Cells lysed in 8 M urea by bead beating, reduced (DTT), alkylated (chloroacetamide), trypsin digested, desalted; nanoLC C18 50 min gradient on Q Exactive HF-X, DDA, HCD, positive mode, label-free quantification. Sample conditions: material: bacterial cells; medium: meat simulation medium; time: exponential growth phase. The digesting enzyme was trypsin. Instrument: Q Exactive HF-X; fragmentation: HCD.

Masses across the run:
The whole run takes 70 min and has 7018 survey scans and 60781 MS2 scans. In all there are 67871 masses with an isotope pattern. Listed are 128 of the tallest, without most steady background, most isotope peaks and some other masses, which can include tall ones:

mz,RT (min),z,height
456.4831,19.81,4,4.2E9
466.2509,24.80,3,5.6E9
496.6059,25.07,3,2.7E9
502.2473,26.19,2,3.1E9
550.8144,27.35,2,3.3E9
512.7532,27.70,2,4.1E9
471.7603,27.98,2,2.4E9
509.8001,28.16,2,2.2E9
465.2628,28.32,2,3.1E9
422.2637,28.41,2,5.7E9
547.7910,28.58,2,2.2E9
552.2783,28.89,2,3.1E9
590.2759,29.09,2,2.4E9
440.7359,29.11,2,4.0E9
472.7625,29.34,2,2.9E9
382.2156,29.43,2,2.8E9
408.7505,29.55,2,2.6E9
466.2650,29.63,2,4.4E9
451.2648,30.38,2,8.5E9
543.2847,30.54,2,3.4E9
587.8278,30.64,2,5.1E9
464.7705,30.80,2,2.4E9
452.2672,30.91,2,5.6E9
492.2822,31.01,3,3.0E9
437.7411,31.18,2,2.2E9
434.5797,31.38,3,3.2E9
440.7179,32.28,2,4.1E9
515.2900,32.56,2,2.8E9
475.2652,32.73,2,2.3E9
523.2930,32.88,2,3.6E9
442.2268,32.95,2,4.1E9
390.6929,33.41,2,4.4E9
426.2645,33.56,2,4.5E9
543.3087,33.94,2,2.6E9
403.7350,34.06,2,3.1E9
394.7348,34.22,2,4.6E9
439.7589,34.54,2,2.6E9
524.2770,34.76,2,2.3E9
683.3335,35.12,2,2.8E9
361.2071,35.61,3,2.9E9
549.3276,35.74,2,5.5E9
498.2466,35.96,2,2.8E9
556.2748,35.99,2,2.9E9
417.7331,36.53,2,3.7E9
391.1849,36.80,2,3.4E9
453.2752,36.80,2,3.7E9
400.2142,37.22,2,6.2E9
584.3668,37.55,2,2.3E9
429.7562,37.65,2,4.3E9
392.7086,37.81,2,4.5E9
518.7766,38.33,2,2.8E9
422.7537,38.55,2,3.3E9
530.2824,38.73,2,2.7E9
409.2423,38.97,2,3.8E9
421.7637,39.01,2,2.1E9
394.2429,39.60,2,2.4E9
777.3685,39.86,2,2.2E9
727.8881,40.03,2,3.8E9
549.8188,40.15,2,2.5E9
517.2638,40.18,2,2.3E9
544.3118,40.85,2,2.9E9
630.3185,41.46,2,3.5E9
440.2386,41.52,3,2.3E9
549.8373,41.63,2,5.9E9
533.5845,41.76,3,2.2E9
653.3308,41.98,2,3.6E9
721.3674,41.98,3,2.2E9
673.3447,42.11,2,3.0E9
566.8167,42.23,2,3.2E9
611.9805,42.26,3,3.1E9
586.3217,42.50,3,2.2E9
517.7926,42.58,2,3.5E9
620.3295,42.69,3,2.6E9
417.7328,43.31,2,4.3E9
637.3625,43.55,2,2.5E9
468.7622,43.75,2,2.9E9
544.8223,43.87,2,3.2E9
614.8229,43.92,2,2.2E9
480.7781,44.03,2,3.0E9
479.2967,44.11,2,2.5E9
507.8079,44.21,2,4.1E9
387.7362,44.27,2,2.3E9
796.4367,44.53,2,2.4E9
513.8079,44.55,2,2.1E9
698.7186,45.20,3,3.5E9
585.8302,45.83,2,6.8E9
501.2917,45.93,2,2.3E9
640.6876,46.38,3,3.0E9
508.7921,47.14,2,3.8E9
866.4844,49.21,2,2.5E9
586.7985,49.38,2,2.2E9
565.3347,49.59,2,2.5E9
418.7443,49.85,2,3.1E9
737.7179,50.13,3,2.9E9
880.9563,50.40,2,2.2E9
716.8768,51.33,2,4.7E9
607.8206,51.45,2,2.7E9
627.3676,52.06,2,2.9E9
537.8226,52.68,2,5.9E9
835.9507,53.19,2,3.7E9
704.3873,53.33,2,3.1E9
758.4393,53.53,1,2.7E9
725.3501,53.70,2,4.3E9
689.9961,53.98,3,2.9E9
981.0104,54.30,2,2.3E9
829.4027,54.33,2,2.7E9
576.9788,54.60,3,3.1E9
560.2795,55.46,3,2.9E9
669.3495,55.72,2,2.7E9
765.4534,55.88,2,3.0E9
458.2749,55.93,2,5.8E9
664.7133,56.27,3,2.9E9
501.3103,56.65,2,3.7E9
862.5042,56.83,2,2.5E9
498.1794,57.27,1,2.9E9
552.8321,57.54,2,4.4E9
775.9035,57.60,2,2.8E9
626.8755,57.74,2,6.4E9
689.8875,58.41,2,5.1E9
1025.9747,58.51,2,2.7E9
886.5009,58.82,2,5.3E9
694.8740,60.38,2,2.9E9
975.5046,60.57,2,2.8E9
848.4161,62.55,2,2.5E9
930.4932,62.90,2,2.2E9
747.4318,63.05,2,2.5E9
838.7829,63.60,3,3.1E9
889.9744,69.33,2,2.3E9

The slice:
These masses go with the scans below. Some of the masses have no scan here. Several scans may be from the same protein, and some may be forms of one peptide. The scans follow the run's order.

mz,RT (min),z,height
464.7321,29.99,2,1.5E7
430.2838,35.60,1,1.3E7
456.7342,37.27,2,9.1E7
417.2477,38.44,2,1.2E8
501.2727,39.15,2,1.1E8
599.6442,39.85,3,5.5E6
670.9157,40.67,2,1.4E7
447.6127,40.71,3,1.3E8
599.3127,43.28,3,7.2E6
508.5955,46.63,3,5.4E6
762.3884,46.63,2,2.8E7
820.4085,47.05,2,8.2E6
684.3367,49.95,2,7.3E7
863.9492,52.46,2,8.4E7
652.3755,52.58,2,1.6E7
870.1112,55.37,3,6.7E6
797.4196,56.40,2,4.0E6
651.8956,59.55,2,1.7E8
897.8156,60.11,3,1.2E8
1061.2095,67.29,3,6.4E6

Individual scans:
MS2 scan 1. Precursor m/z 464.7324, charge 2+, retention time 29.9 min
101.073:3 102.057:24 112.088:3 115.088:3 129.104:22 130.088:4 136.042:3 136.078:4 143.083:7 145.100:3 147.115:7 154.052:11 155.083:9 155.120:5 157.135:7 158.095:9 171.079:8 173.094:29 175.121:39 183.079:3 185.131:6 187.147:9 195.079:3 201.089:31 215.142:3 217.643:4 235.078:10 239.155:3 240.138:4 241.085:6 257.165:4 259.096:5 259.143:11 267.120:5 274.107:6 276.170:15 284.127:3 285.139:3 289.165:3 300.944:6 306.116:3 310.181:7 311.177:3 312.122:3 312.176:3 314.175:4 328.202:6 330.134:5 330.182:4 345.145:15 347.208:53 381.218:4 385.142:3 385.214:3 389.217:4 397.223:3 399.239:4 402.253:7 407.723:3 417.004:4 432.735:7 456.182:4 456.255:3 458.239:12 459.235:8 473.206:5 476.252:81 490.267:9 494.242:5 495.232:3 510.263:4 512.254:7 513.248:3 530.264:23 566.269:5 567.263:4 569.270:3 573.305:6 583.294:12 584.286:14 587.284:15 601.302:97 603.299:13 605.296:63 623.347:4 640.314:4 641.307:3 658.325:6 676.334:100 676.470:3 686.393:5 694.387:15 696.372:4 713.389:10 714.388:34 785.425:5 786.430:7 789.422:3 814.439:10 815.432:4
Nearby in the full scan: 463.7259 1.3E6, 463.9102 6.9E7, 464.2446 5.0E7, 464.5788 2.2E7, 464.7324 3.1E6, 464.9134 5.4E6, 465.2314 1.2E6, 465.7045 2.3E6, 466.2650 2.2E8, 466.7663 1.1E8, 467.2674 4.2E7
Candidates:
1. SM(ox)AIEAYK (90%)
Peaks accounted for:
y1 147.115
y2 310.181
y3 381.218
y4 510.263
y5 623.347
y5++ 312.176
y6 694.387
b2 235.078
b3 306.116
y1-H2O 129.104
y1-NH3 130.088
b2-CH4SO 171.079
p-CH4SO++ 432.735
Imm-E 102.057
Imm-Y 136.078
Apparently also in the isolation window: KQASDAIAEEATR (3+, m/z 463.91): y1 175.121, b2 257.165, y2 276.170, b3 328.202, y3 347.208, y4 476.252, b5 530.264, b6 601.302, y5 605.296, y6 676.334, b7 714.388, b8 785.425, y7 789.422

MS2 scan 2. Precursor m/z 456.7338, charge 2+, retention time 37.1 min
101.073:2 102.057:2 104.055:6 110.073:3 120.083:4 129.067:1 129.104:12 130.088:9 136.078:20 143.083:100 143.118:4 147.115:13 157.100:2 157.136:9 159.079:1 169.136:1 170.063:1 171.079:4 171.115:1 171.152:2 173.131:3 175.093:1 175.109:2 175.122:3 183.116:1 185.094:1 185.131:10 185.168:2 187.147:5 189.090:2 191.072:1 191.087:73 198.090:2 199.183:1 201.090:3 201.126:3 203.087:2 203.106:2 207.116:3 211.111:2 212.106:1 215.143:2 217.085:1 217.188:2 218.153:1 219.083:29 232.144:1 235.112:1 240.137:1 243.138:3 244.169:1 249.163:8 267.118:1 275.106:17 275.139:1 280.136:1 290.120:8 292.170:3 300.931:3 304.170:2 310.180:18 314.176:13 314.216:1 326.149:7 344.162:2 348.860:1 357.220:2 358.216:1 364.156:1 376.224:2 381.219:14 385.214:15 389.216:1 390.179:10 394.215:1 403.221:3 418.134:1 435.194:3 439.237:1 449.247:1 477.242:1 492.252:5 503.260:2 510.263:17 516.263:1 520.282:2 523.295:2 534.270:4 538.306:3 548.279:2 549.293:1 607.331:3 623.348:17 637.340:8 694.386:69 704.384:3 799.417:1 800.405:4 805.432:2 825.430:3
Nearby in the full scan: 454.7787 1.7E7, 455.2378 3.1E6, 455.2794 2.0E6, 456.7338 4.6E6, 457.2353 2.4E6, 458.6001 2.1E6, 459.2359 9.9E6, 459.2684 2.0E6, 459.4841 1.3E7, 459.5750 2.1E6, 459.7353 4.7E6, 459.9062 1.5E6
Compared with scan 1, this peptide measures about 16.00 Da lighter. Recurring here: that scan's y1, y2, y3, y4, y5 and y6. Shifted by that mass: scan 1's b2 to 219.083, b3 to 290.120.
Candidates:
1. SMAIEAYK (99%)
Peaks accounted for:
y1 147.115
y2 310.180
y3 381.219
y4 510.263
y5 623.348
y6 694.386
y7 825.430
b2 219.083
b3 290.120
y1-H2O 129.104
y1-NH3 130.088
y2-H2O 292.170
y4-H2O 492.252
a2 191.087
internal AI-CO 157.136
internal MA-CO 175.093
internal AI 185.131
internal EA 201.090
internal MA 203.087
internal AY-CO 207.116
internal IE-CO 215.143
internal AY 235.112
internal IE 243.138
internal AIE 314.176
internal EAY 364.156
internal AIEA 385.214
internal IEAY 477.242
Imm-E 102.057
Imm-M 104.055
Imm-Y 136.078

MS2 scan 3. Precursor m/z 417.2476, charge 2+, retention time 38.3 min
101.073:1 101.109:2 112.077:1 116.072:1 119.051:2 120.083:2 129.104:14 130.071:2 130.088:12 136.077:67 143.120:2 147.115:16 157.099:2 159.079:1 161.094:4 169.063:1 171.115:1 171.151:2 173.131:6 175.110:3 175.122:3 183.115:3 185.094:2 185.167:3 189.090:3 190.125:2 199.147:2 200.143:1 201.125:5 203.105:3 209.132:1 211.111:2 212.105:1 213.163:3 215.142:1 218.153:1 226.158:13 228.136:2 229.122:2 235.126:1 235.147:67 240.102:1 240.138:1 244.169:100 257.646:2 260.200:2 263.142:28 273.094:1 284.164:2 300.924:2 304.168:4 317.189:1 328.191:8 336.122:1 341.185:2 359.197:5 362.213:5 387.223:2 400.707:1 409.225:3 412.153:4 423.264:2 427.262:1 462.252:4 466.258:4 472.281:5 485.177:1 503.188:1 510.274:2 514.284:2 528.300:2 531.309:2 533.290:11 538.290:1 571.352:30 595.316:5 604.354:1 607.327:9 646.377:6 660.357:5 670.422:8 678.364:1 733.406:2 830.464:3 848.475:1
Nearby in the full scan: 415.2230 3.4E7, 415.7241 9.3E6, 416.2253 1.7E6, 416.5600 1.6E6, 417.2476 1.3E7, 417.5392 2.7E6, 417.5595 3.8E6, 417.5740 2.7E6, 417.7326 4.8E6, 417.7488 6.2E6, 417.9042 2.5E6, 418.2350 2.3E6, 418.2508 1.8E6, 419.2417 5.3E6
Candidates:
1. YVVLDPK (99%)
Peaks accounted for:
y1 147.115
y2 244.169
y3 359.197
y4 472.281
y5 571.352
y6 670.422
b2 263.142
b3 362.213
y1-H2O 129.104
y1-NH3 130.088
y2-H2O 226.158
y3-H2O 341.185
a2 235.147
internal VV-CO 171.151
internal VL-CO 185.167
internal VV 199.147
internal LD-CO 201.125
internal VL 213.163
internal LD 229.122
internal VLD 328.191
internal VVLD 427.262
Imm-K 101.109
Imm-Y 136.077
Apparently also in the isolation window: TSIAWTR (2+, m/z 417.73): y1 175.122, b2 189.090, y3 462.252, y4 533.290, y5 646.377, y6 733.406

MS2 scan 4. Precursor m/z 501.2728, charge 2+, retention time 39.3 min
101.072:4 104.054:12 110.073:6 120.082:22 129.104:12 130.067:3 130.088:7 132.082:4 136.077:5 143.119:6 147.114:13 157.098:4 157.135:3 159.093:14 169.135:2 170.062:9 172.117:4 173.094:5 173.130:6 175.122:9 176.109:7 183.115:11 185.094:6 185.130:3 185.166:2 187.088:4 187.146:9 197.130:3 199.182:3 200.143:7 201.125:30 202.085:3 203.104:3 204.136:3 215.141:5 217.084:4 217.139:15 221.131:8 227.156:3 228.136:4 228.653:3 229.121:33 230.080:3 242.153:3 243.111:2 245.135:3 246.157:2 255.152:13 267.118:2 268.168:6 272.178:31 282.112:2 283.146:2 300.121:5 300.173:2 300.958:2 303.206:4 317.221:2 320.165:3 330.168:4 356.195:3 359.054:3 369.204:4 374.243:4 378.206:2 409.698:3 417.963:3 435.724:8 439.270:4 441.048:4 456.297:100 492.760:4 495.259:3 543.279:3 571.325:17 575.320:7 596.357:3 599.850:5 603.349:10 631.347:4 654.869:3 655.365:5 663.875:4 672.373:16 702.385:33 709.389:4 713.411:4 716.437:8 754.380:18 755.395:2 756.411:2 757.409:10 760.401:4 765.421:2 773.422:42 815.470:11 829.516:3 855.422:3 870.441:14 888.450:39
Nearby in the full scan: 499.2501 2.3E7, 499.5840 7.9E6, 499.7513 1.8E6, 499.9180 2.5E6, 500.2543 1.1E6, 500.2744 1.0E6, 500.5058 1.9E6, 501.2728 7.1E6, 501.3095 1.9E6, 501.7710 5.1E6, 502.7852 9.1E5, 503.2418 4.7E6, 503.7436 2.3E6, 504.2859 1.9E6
Candidates:
1. IDTTDPLAR (99%)
Peaks accounted for:
y1 175.122
y2 246.157
y4 456.297
y4++ 228.653
y5 571.325
y6 672.373
y7 773.422
y8 888.450
b2 229.121
b3 330.168
y4-NH3 439.270
y7-H2O++ 378.206
y8-H2O 870.441
y8-H2O++ 435.724
a2 201.125
p-NH3++ 492.760

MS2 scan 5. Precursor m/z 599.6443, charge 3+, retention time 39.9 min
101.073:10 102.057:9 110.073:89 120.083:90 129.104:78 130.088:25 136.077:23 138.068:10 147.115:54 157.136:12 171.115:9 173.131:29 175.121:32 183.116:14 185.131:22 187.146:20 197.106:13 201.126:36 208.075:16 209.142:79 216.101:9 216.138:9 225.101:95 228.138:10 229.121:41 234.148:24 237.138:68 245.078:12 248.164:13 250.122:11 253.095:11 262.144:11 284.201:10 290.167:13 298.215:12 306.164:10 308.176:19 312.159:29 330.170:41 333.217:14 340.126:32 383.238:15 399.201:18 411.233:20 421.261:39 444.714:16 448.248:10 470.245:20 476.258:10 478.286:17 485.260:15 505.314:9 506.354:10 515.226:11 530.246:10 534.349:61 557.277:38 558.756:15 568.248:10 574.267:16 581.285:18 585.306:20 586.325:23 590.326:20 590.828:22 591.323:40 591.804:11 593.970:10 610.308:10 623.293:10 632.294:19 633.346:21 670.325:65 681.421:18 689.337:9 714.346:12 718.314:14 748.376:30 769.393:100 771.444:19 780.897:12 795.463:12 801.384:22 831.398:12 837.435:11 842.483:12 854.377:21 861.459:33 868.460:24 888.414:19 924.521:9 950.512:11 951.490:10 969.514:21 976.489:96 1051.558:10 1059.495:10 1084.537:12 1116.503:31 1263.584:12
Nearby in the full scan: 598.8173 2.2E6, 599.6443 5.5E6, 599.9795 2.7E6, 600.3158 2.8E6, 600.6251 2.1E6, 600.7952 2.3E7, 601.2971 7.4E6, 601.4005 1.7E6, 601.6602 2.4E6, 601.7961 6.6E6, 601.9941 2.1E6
Candidates:
1. HVALLFGGNSSEHDVSK (99%)
Peaks accounted for:
y1 147.115
y2 234.148
y3 333.217
y4 448.248
y5 585.306
y6 714.346
y7 801.384
y8 888.414
y8++ 444.714
y10 1059.495
y10++ 530.246
y11 1116.503
y11++ 558.756
y12 1263.584
y12++ 632.294
y15++ 780.897
b2 237.138
b3 308.176
b4 421.261
b5 534.349
b6 681.421
b8 795.463
y1-H2O 129.104
y1-NH3 130.088
y2-H2O 216.138
y12-H2O++ 623.293
b3-H2O 290.167
a2 209.142
a5 506.354
p-NH3+++ 593.970
internal VAL 284.201
internal ALL 298.215
Imm-E 102.057
Imm-H 110.073
Imm-F 120.083

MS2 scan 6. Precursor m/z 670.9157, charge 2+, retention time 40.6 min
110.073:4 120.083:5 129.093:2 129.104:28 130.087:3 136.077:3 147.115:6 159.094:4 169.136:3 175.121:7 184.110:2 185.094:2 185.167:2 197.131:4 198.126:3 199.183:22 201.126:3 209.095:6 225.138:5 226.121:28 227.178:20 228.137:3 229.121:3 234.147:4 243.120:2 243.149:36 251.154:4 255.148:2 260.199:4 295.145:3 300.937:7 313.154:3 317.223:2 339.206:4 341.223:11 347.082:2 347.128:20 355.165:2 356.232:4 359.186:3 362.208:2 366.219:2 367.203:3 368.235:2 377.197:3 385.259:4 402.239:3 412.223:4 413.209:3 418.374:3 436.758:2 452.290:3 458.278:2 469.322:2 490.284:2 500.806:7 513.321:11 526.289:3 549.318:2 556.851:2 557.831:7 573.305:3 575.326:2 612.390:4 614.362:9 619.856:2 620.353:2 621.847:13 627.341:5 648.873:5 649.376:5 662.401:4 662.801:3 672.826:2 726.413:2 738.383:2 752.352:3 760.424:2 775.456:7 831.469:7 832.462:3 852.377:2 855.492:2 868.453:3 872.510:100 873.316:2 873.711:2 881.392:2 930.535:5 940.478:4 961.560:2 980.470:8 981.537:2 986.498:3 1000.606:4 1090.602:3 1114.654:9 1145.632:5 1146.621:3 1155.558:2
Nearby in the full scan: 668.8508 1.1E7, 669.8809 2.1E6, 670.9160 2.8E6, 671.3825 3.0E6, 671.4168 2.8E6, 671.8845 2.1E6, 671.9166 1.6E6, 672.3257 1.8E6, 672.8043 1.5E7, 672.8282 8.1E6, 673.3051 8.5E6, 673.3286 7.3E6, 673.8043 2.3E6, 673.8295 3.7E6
Candidates:
1. LLNKPYVGAPLR (99%)
Peaks accounted for:
y1 175.121
y3 385.259
y5 513.321
y6 612.390
y7 775.456
y8 872.510
y8++ 436.758
y9 1000.606
y9++ 500.806
y10 1114.654
y10++ 557.831
b2 227.178
b3 341.223
b4 469.322
y3-NH3 368.235
y10-NH3++ 549.318
b4-NH3 452.290
a2 199.183
p-NH3++ 662.401
internal GAP 226.121
internal LN 228.137
internal NK 243.149
internal GAPL 339.206
internal LNK 356.232
Imm-Y 136.077
Apparently also in the isolation window: VPSQVADNVATLK (2+, m/z 671.38): y1 147.115, b2 197.131, y2 260.199, b4 412.223, y7 760.424, y8 831.469, y9 930.535, y11 1145.632

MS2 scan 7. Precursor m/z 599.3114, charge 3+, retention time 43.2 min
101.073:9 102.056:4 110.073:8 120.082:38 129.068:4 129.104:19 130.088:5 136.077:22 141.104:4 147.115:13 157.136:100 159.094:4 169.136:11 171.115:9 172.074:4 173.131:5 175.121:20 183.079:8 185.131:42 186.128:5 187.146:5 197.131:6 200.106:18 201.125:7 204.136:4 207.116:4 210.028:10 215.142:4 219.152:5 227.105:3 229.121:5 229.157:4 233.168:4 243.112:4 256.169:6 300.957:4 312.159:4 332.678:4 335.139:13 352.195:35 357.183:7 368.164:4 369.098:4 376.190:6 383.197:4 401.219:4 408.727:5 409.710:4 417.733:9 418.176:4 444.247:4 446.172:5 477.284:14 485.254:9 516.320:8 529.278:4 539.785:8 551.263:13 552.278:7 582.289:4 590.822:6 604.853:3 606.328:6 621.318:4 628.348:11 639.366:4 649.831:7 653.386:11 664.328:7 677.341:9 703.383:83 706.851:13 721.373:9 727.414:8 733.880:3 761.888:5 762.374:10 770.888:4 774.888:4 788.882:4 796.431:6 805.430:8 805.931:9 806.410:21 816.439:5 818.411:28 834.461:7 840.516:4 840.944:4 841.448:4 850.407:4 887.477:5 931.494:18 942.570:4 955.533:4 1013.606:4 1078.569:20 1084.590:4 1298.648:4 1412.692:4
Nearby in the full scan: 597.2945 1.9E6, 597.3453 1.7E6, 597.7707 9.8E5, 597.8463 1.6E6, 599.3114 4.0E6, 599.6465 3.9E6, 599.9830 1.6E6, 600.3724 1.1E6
Candidates:
1. AIAQNGYFLDPESSKR (99%)
Peaks accounted for:
y1 175.121
y4 477.284
y5 606.328
y6 703.383
y6++ 352.195
y7 818.411
y7++ 409.710
y8 931.494
y9 1078.569
y9++ 539.785
y10++ 621.318
y11 1298.648
y11++ 649.831
y12 1412.692
y12++ 706.851
y13++ 770.888
y14++ 806.410
b2 185.131
b3 256.169
y13-NH3++ 762.374
a2 157.136
internal NG 172.074
internal AQ 200.106
internal LD-CO 201.125
internal PE 227.105
internal LD 229.121
internal QN 243.112
internal NGY 335.139
internal GYF 368.164
internal FLD 376.190
Imm-Q 101.073
Imm-E 102.056
Imm-F 120.082
Imm-Y 136.077

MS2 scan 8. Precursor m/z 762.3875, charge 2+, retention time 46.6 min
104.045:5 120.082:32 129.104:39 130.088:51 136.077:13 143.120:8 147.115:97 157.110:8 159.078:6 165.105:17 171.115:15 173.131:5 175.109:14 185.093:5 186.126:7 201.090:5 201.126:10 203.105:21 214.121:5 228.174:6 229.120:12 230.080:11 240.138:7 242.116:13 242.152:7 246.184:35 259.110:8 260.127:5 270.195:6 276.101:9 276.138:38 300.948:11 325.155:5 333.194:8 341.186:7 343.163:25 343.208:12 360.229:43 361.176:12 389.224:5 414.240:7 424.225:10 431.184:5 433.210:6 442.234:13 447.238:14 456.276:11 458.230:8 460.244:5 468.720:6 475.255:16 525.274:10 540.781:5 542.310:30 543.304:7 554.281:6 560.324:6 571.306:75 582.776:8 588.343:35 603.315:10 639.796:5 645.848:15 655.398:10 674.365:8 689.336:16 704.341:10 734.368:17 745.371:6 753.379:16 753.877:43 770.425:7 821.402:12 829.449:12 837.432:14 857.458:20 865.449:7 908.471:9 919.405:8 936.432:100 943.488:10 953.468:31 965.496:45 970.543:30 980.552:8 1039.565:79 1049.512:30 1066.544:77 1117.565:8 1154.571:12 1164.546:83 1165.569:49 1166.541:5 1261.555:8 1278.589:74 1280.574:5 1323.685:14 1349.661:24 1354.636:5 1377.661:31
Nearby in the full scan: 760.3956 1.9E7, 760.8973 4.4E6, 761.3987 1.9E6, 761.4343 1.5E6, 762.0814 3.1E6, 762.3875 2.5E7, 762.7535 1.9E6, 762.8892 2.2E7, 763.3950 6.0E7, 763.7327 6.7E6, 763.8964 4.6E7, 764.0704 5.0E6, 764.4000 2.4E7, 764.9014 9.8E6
Candidates:
1. RLWDYSDIDNVK (99%)
Peaks accounted for:
y1 147.115
y2 246.184
y3 360.229
y4 475.255
y5 588.343
y8 953.468
b2 270.195
b3 456.276
b4 571.306
b5 734.368
b6 821.402
b7 936.432
b7++ 468.720
b8 1049.512
b9 1164.546
b9++ 582.776
b10 1278.589
b10++ 639.796
b11 1377.661
b11++ 689.336
y1-H2O 129.104
y1-NH3 130.088
y2-H2O 228.174
y4-NH3 458.230
y11-H2O 1349.661
b4-NH3 554.281
b7-NH3 919.405
b10-NH3 1261.555
p-H2O++ 753.379
p-NH3++ 753.877
internal NV-CO 186.126
internal DI-CO 201.126
internal NV 214.121
internal DI 229.120
internal DN 230.080
internal IDN 343.163
internal SDID 431.184
internal IDNV 442.234
Imm-Y 136.077
Apparently also in the isolation window: VAAEGMTYVAVDGNK (2+, m/z 762.88): b2 171.115, b3 242.152, y4 433.210, y6 603.315, y8 865.449, y11 1154.571

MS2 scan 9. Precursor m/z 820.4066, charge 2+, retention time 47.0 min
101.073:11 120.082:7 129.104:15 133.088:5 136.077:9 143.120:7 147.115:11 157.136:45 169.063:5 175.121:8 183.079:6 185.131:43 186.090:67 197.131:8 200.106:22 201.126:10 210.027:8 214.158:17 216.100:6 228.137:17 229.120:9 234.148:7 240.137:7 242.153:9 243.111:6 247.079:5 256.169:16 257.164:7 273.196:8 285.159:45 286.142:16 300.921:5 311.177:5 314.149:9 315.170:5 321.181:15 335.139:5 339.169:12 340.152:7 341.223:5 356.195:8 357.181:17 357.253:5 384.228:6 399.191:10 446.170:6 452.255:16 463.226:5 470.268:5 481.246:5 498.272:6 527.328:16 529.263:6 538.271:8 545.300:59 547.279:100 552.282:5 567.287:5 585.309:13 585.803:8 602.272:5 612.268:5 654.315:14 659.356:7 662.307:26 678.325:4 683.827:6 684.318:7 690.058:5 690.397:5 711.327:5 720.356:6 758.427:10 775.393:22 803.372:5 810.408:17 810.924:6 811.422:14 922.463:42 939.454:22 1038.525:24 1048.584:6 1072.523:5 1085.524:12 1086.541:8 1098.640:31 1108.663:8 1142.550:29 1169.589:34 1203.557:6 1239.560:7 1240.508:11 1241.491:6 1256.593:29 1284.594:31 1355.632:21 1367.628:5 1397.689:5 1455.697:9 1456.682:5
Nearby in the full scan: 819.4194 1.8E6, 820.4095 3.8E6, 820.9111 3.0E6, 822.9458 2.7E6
Relative to scan 7, the neutral mass is about 156.11 Da lighter. Recurring here: that scan's b2 and b3. Shifted by that mass: scan 7's y6 to 547.279 (y5 here), y7 to 662.307 (y6 here), y8 to 775.393 (y7 here), y9 to 922.463 (y8 here), y11 to 1142.550 (y10 here).
Candidates:
1. AIAQNGYFLDPESSK (90%)
Peaks accounted for:
y1 147.115
y2 234.148
y3 321.181
y5 547.279
y6 662.307
y7 775.393
y8 922.463
y9 1085.524
y10 1142.550
y11 1256.593
y13 1455.697
b2 185.131
b3 256.169
b4 384.228
b5 498.272
y1-H2O 129.104
y5-H2O 529.263
y11-NH3 1239.560
y12-NH3 1367.628
y12-H2O++ 683.827
y12-NH3++ 684.318
b5-NH3 481.246
b6-NH3 538.271
a2 157.136
internal AQN 314.149
internal NGY 335.139
Imm-Q 101.073
Imm-F 120.082
Imm-Y 136.077

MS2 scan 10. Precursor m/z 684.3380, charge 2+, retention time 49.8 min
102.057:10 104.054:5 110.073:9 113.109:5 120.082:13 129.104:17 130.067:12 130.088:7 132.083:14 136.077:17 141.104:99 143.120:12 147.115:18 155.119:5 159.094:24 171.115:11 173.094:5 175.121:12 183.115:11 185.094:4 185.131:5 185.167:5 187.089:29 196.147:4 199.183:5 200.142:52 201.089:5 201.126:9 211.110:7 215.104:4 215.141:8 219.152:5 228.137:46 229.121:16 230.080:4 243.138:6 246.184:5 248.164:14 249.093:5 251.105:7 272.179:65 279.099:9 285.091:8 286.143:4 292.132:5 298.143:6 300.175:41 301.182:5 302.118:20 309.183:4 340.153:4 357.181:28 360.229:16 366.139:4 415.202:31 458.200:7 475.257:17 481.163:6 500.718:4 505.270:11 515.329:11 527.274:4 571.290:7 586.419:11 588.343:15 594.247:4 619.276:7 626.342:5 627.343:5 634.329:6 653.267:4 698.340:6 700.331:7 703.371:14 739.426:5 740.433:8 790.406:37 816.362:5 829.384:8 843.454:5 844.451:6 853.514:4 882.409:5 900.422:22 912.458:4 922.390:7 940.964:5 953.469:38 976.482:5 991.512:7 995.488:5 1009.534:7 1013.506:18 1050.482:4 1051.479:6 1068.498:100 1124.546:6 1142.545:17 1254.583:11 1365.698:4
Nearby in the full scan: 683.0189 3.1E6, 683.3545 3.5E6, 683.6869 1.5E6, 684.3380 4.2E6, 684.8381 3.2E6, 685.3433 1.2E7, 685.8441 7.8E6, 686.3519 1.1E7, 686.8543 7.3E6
Against scan 8, this peptide measures about 156.10 Da lighter. Shared peaks include scan 8's y1, y2, y3, y4, y5 and y8. Moved by the same mass: scan 8's b3 to 300.175 (b2 here), b4 to 415.202 (b3 here).
Candidates:
1. LWDYSDIDNVK (99%)
Peaks accounted for:
y1 147.115
y2 246.184
y3 360.229
y4 475.257
y5 588.343
y6 703.371
y7 790.406
y8 953.469
y9 1068.498
y10 1254.583
b2 300.175
b3 415.202
y1-H2O 129.104
y1-NH3 130.088
y9-H2O 1050.482
y9-NH3 1051.479
y10-NH3++ 619.276
a2 272.179
internal DYSD 481.163
Imm-Y 136.077
Imm-W 159.094

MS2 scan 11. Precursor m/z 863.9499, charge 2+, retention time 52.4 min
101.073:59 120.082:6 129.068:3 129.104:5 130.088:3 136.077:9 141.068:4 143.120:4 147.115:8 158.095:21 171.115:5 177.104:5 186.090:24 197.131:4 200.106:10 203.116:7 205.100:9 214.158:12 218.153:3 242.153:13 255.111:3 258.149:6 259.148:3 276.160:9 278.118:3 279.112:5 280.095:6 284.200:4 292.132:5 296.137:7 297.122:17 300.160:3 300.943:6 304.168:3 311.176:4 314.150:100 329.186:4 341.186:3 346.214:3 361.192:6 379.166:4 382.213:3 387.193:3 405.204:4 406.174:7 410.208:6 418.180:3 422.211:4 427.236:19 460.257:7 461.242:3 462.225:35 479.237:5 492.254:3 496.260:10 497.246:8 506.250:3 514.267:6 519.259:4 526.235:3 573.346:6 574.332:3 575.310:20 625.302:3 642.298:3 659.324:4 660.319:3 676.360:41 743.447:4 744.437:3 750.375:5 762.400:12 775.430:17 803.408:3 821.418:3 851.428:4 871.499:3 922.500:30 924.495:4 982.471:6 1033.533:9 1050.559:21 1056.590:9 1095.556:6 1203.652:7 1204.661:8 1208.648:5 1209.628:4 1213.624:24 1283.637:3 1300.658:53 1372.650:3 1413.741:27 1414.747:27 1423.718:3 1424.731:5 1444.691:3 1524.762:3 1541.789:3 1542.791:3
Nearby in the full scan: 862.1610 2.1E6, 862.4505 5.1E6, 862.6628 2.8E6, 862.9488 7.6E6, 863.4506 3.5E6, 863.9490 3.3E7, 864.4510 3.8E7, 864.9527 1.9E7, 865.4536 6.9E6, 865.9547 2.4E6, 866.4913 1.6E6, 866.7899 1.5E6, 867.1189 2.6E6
Candidates:
1. NAQLSYQFVTLGEEK (99%)
Peaks accounted for:
y1 147.115
y2 276.160
y3 405.204
y4 462.225
y5 575.310
y6 676.360
y7 775.430
y8 922.500
y9 1050.559
y10 1213.624
y11 1300.658
y12 1413.741
y13 1541.789
b2 186.090
b3 314.150
b4 427.236
b5 514.267
y1-H2O 129.104
y1-NH3 130.088
y2-H2O 258.149
y3-H2O 387.193
y9-NH3 1033.533
y11-NH3 1283.637
y13-H2O++ 762.400
b3-H2O 296.137
b3-NH3 297.122
b4-NH3 410.208
b5-H2O 496.260
b5-NH3 497.246
b6-H2O 659.324
a2 158.095
internal LG-CO 143.120
internal LG 171.115
internal AQ 200.106
internal QL-CO 214.158
internal QL 242.153
internal YQ 292.132
internal LGE 300.160
internal QLS-H2O 311.176
internal QLS 329.186
internal SYQ 379.166
internal QLSY 492.254
internal SYQF 526.235
Imm-Q 101.073
Imm-F 120.082
Imm-Y 136.077
y12 M+1 1414.747
y13 M+1 1542.791
Apparently also in the isolation window: GFVGYFGQQAVINQAK (2+, m/z 863.96): b2 205.100, y2 218.153, b3 304.168, y3 346.214, b4 361.192, y4 460.257, y5 573.346, y7 743.447, y10 1056.590

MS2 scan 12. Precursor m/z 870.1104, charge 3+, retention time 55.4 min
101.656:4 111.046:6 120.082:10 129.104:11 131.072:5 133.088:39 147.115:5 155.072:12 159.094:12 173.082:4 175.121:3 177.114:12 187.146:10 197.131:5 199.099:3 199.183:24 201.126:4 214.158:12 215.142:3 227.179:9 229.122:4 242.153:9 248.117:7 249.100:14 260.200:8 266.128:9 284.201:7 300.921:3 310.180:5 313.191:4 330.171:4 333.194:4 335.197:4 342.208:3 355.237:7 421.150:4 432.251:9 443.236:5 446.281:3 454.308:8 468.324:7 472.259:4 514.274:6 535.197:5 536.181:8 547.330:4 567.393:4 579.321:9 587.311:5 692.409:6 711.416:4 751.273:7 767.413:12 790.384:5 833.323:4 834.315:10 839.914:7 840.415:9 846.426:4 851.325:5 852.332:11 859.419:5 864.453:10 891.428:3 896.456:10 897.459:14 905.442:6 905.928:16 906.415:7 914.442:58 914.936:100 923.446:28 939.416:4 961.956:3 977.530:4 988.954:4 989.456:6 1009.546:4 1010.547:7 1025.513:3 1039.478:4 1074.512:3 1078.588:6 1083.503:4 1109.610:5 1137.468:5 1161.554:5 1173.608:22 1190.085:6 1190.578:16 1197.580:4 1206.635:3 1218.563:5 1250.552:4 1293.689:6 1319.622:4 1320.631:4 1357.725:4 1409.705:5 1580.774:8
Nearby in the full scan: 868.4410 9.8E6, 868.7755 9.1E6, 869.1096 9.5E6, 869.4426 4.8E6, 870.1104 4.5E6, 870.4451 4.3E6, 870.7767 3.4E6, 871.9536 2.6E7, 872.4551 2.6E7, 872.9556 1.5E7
Candidates: no confident match

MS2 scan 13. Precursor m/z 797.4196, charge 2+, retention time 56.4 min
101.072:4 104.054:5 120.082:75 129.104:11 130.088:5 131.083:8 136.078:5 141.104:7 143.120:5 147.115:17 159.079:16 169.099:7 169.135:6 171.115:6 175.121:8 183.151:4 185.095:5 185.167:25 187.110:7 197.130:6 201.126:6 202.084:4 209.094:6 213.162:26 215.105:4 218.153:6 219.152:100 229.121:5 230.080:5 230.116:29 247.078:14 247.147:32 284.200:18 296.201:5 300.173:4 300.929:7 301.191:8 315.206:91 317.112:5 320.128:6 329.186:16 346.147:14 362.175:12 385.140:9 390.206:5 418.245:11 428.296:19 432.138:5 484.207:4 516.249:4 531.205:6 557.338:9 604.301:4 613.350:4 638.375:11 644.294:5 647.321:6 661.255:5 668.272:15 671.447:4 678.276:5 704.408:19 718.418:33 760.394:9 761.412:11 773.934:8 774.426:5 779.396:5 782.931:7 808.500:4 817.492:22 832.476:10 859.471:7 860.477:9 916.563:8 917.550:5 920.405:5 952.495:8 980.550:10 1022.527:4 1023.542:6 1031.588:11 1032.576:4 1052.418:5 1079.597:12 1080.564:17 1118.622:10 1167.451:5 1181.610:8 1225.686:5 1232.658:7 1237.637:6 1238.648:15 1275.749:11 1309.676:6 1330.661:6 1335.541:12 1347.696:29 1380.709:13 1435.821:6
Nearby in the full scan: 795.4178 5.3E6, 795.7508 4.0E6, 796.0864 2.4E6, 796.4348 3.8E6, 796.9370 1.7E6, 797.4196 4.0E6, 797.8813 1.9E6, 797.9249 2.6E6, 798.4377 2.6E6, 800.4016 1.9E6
Candidates:
1. FVDNSDVLFEIPAK (99%)
Peaks accounted for:
y1 147.115
y2 218.153
y3 315.206
y4 428.296
y5 557.338
y6 704.408
y7 817.492
y8 916.563
y9 1031.588
y10 1118.622
y11 1232.658
y12 1347.696
b2 247.147
b3 362.175
b6 678.276
y1-H2O 129.104
y1-NH3 130.088
y2-NH3 201.126
y12-NH3 1330.661
b6-NH3 661.255
a2 219.152
internal PA-CO 141.104
internal PA 169.099
internal VD-CO 187.110
internal NS 202.084
internal VD 215.105
internal DN 230.080
internal DNS 317.112
internal LFE 390.206
internal DNSD 432.138
Imm-F 120.082
Apparently also in the isolation window: IVAAGTGYVLNDGSVR (2+, m/z 796.43): y1 175.121, b2 213.162, b3 284.200, y4 418.245, y6 647.321, y8 859.471, y12 1237.637

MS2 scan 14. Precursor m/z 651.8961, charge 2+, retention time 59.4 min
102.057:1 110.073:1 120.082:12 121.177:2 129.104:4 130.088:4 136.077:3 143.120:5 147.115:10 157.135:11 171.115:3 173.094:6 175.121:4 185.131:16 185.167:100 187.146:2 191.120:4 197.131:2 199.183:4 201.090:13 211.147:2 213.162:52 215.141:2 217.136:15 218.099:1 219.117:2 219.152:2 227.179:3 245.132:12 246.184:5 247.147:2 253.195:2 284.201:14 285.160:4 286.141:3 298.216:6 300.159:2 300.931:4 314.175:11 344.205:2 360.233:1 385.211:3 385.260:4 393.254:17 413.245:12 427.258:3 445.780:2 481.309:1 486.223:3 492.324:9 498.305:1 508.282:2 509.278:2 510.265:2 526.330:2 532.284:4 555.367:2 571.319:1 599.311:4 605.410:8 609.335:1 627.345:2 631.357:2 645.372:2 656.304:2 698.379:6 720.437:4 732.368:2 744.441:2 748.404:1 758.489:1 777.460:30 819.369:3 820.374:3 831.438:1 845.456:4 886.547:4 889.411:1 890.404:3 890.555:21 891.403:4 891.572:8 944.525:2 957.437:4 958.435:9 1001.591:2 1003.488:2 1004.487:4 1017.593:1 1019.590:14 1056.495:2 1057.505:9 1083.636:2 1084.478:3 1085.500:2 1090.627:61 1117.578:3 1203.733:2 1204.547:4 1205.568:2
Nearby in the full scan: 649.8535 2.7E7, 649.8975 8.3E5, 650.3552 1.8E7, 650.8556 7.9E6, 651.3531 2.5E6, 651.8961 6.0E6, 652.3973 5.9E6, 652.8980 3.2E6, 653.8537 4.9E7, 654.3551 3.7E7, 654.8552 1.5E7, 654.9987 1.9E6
Candidates:
1. VIAELGDIVFVK (99%)
Peaks accounted for:
y1 147.115
y2 246.184
y3 393.254
y4 492.324
y5 605.410
y6 720.437
y7 777.460
y8++ 445.780
y9 1019.590
y10 1090.627
b2 213.162
b3 284.201
b4 413.245
b5 526.330
b7 698.379
y1-H2O 129.104
y1-NH3 130.088
a2 185.167
internal LG-CO 143.120
internal IA-CO 157.135
internal LG 171.115
internal AE-CO 173.094
internal IA 185.131
internal AE 201.090
internal VF-CO 219.152
internal VF 247.147
internal LGD 286.141
internal ELG 300.159
internal IAE 314.175
internal IVF 360.233
internal GDIV 385.211
internal IAEL 427.258
Imm-E 102.057
Imm-F 120.082

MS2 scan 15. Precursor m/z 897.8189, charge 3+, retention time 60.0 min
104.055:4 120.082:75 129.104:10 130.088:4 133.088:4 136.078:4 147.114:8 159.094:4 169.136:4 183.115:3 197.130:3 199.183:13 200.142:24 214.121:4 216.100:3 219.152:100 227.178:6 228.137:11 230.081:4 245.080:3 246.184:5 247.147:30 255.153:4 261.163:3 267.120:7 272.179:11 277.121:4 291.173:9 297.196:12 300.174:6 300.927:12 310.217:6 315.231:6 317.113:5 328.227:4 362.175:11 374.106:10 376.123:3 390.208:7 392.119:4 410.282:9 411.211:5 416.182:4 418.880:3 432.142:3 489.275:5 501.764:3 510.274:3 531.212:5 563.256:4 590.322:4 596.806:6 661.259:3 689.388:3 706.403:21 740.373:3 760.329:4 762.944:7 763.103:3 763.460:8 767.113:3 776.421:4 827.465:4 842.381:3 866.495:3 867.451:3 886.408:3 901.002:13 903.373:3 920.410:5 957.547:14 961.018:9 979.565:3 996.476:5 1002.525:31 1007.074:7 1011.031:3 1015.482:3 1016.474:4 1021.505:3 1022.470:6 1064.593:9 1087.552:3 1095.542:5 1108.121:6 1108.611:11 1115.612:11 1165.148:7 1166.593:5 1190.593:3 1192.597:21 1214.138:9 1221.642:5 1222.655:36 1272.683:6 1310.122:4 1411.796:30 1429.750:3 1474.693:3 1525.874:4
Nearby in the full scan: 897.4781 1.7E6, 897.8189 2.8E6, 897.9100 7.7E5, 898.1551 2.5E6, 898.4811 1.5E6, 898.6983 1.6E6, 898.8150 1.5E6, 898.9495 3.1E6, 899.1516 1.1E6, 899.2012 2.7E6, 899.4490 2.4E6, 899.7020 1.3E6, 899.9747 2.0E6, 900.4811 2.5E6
Candidates:
1. FVDNSDVLFEIPAKLPESVTNEVK via the M+1 peak (99%)
Peaks accounted for:
y1 147.114
y2 246.184
y4 489.275
y5 590.322
y6 689.388
y7 776.421
y9 1002.525
y9++ 501.764
y10 1115.612
y13 1411.796
y13++ 706.403
y14++ 762.944
y15++ 827.465
y16++ 901.002
y17++ 957.547
y18++ 1007.074
y19++ 1064.593
y20++ 1108.121
y22++ 1222.655
b2 247.147
b3 362.175
b5 563.256
y1-H2O 129.104
y1-NH3 130.088
y22-NH3++ 1214.138
b6-NH3 661.259
b7-NH3 760.329
a2 219.152
internal AK 200.142
internal TN 216.100
internal DN 230.081
internal LF 261.163
internal FE 277.121
internal PAK 297.196
internal DNS 317.113
internal LFE 390.208
internal IPAK 410.282
internal VDNS 416.182
internal DNSD 432.142
Imm-F 120.082

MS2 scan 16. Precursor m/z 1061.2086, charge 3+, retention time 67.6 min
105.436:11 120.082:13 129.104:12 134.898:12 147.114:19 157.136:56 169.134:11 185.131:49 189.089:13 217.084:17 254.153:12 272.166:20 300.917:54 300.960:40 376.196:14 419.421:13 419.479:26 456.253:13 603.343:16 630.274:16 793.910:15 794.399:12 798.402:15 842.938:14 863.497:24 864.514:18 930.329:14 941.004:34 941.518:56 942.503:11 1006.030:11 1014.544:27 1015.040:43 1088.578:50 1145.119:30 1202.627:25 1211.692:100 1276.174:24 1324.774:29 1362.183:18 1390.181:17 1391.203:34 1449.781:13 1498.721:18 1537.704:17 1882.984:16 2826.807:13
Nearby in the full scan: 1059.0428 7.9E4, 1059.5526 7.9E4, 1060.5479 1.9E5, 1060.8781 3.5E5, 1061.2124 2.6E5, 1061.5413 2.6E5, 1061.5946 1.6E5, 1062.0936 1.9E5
Candidates:
1. ALSEGGDFDIFFPVVHGN(deam)LGEDGTLQGLFK via the M+1 peak (85%)
Peaks accounted for:
y1 147.114
y8 863.497
y15++ 793.910
y18++ 941.518
y19++ 1015.040
y20++ 1088.578
y21++ 1145.119
y22++ 1202.627
y23++ 1276.174
y25++ 1362.183
y28++ 1498.721
b2 185.131
b3 272.166
b7 630.274
y1-H2O 129.104
y19-H2O++ 1006.030
b3-H2O 254.153
a2 157.136
Imm-F 120.082

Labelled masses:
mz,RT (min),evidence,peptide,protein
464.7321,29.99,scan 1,SM(ox)AIEAYK,ddl
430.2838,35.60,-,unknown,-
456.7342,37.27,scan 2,SMAIEAYK,ddl
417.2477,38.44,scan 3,YVVLDPK,ddl
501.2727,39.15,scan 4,IDTTDPLAR,ddl
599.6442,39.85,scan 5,HVALLFGGNSSEHDVSK,ddl
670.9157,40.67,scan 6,LLNKPYVGAPLR,ddl
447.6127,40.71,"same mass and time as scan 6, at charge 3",LLNKPYVGAPLR,ddl
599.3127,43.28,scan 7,AIAQNGYFLDPESSKR,ddl
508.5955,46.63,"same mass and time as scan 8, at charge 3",RLWDYSDIDNVK,ddl
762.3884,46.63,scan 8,RLWDYSDIDNVK,ddl
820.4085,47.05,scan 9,AIAQNGYFLDPESSK,ddl
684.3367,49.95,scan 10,LWDYSDIDNVK,ddl
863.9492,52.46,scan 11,NAQLSYQFVTLGEEK,ddl
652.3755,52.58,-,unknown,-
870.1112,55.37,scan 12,unknown,-
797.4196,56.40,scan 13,FVDNSDVLFEIPAK,ddl
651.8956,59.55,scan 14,VIAELGDIVFVK,ddl
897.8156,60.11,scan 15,FVDNSDVLFEIPAKLPESVTNEVK via the M+1 peak,ddl
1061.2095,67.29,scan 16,ALSEGGDFDIFFPVVHGN(deam)LGEDGTLQGLFK via the M+1 peak,ddl

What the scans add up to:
- Scans 1, 2, 3, 4, 5, 6, 7, 8, 9, 10, 11, 13, 14, 15 and 16: 14 peptides of D-alanine--D-alanine ligase (ddl, A0AB35G139). These scans cover residues 5-21, 43-58, 76-84, 87-128, 153-159, 169-180, 261-292, 331-342 and 358-372 of its 377 residues.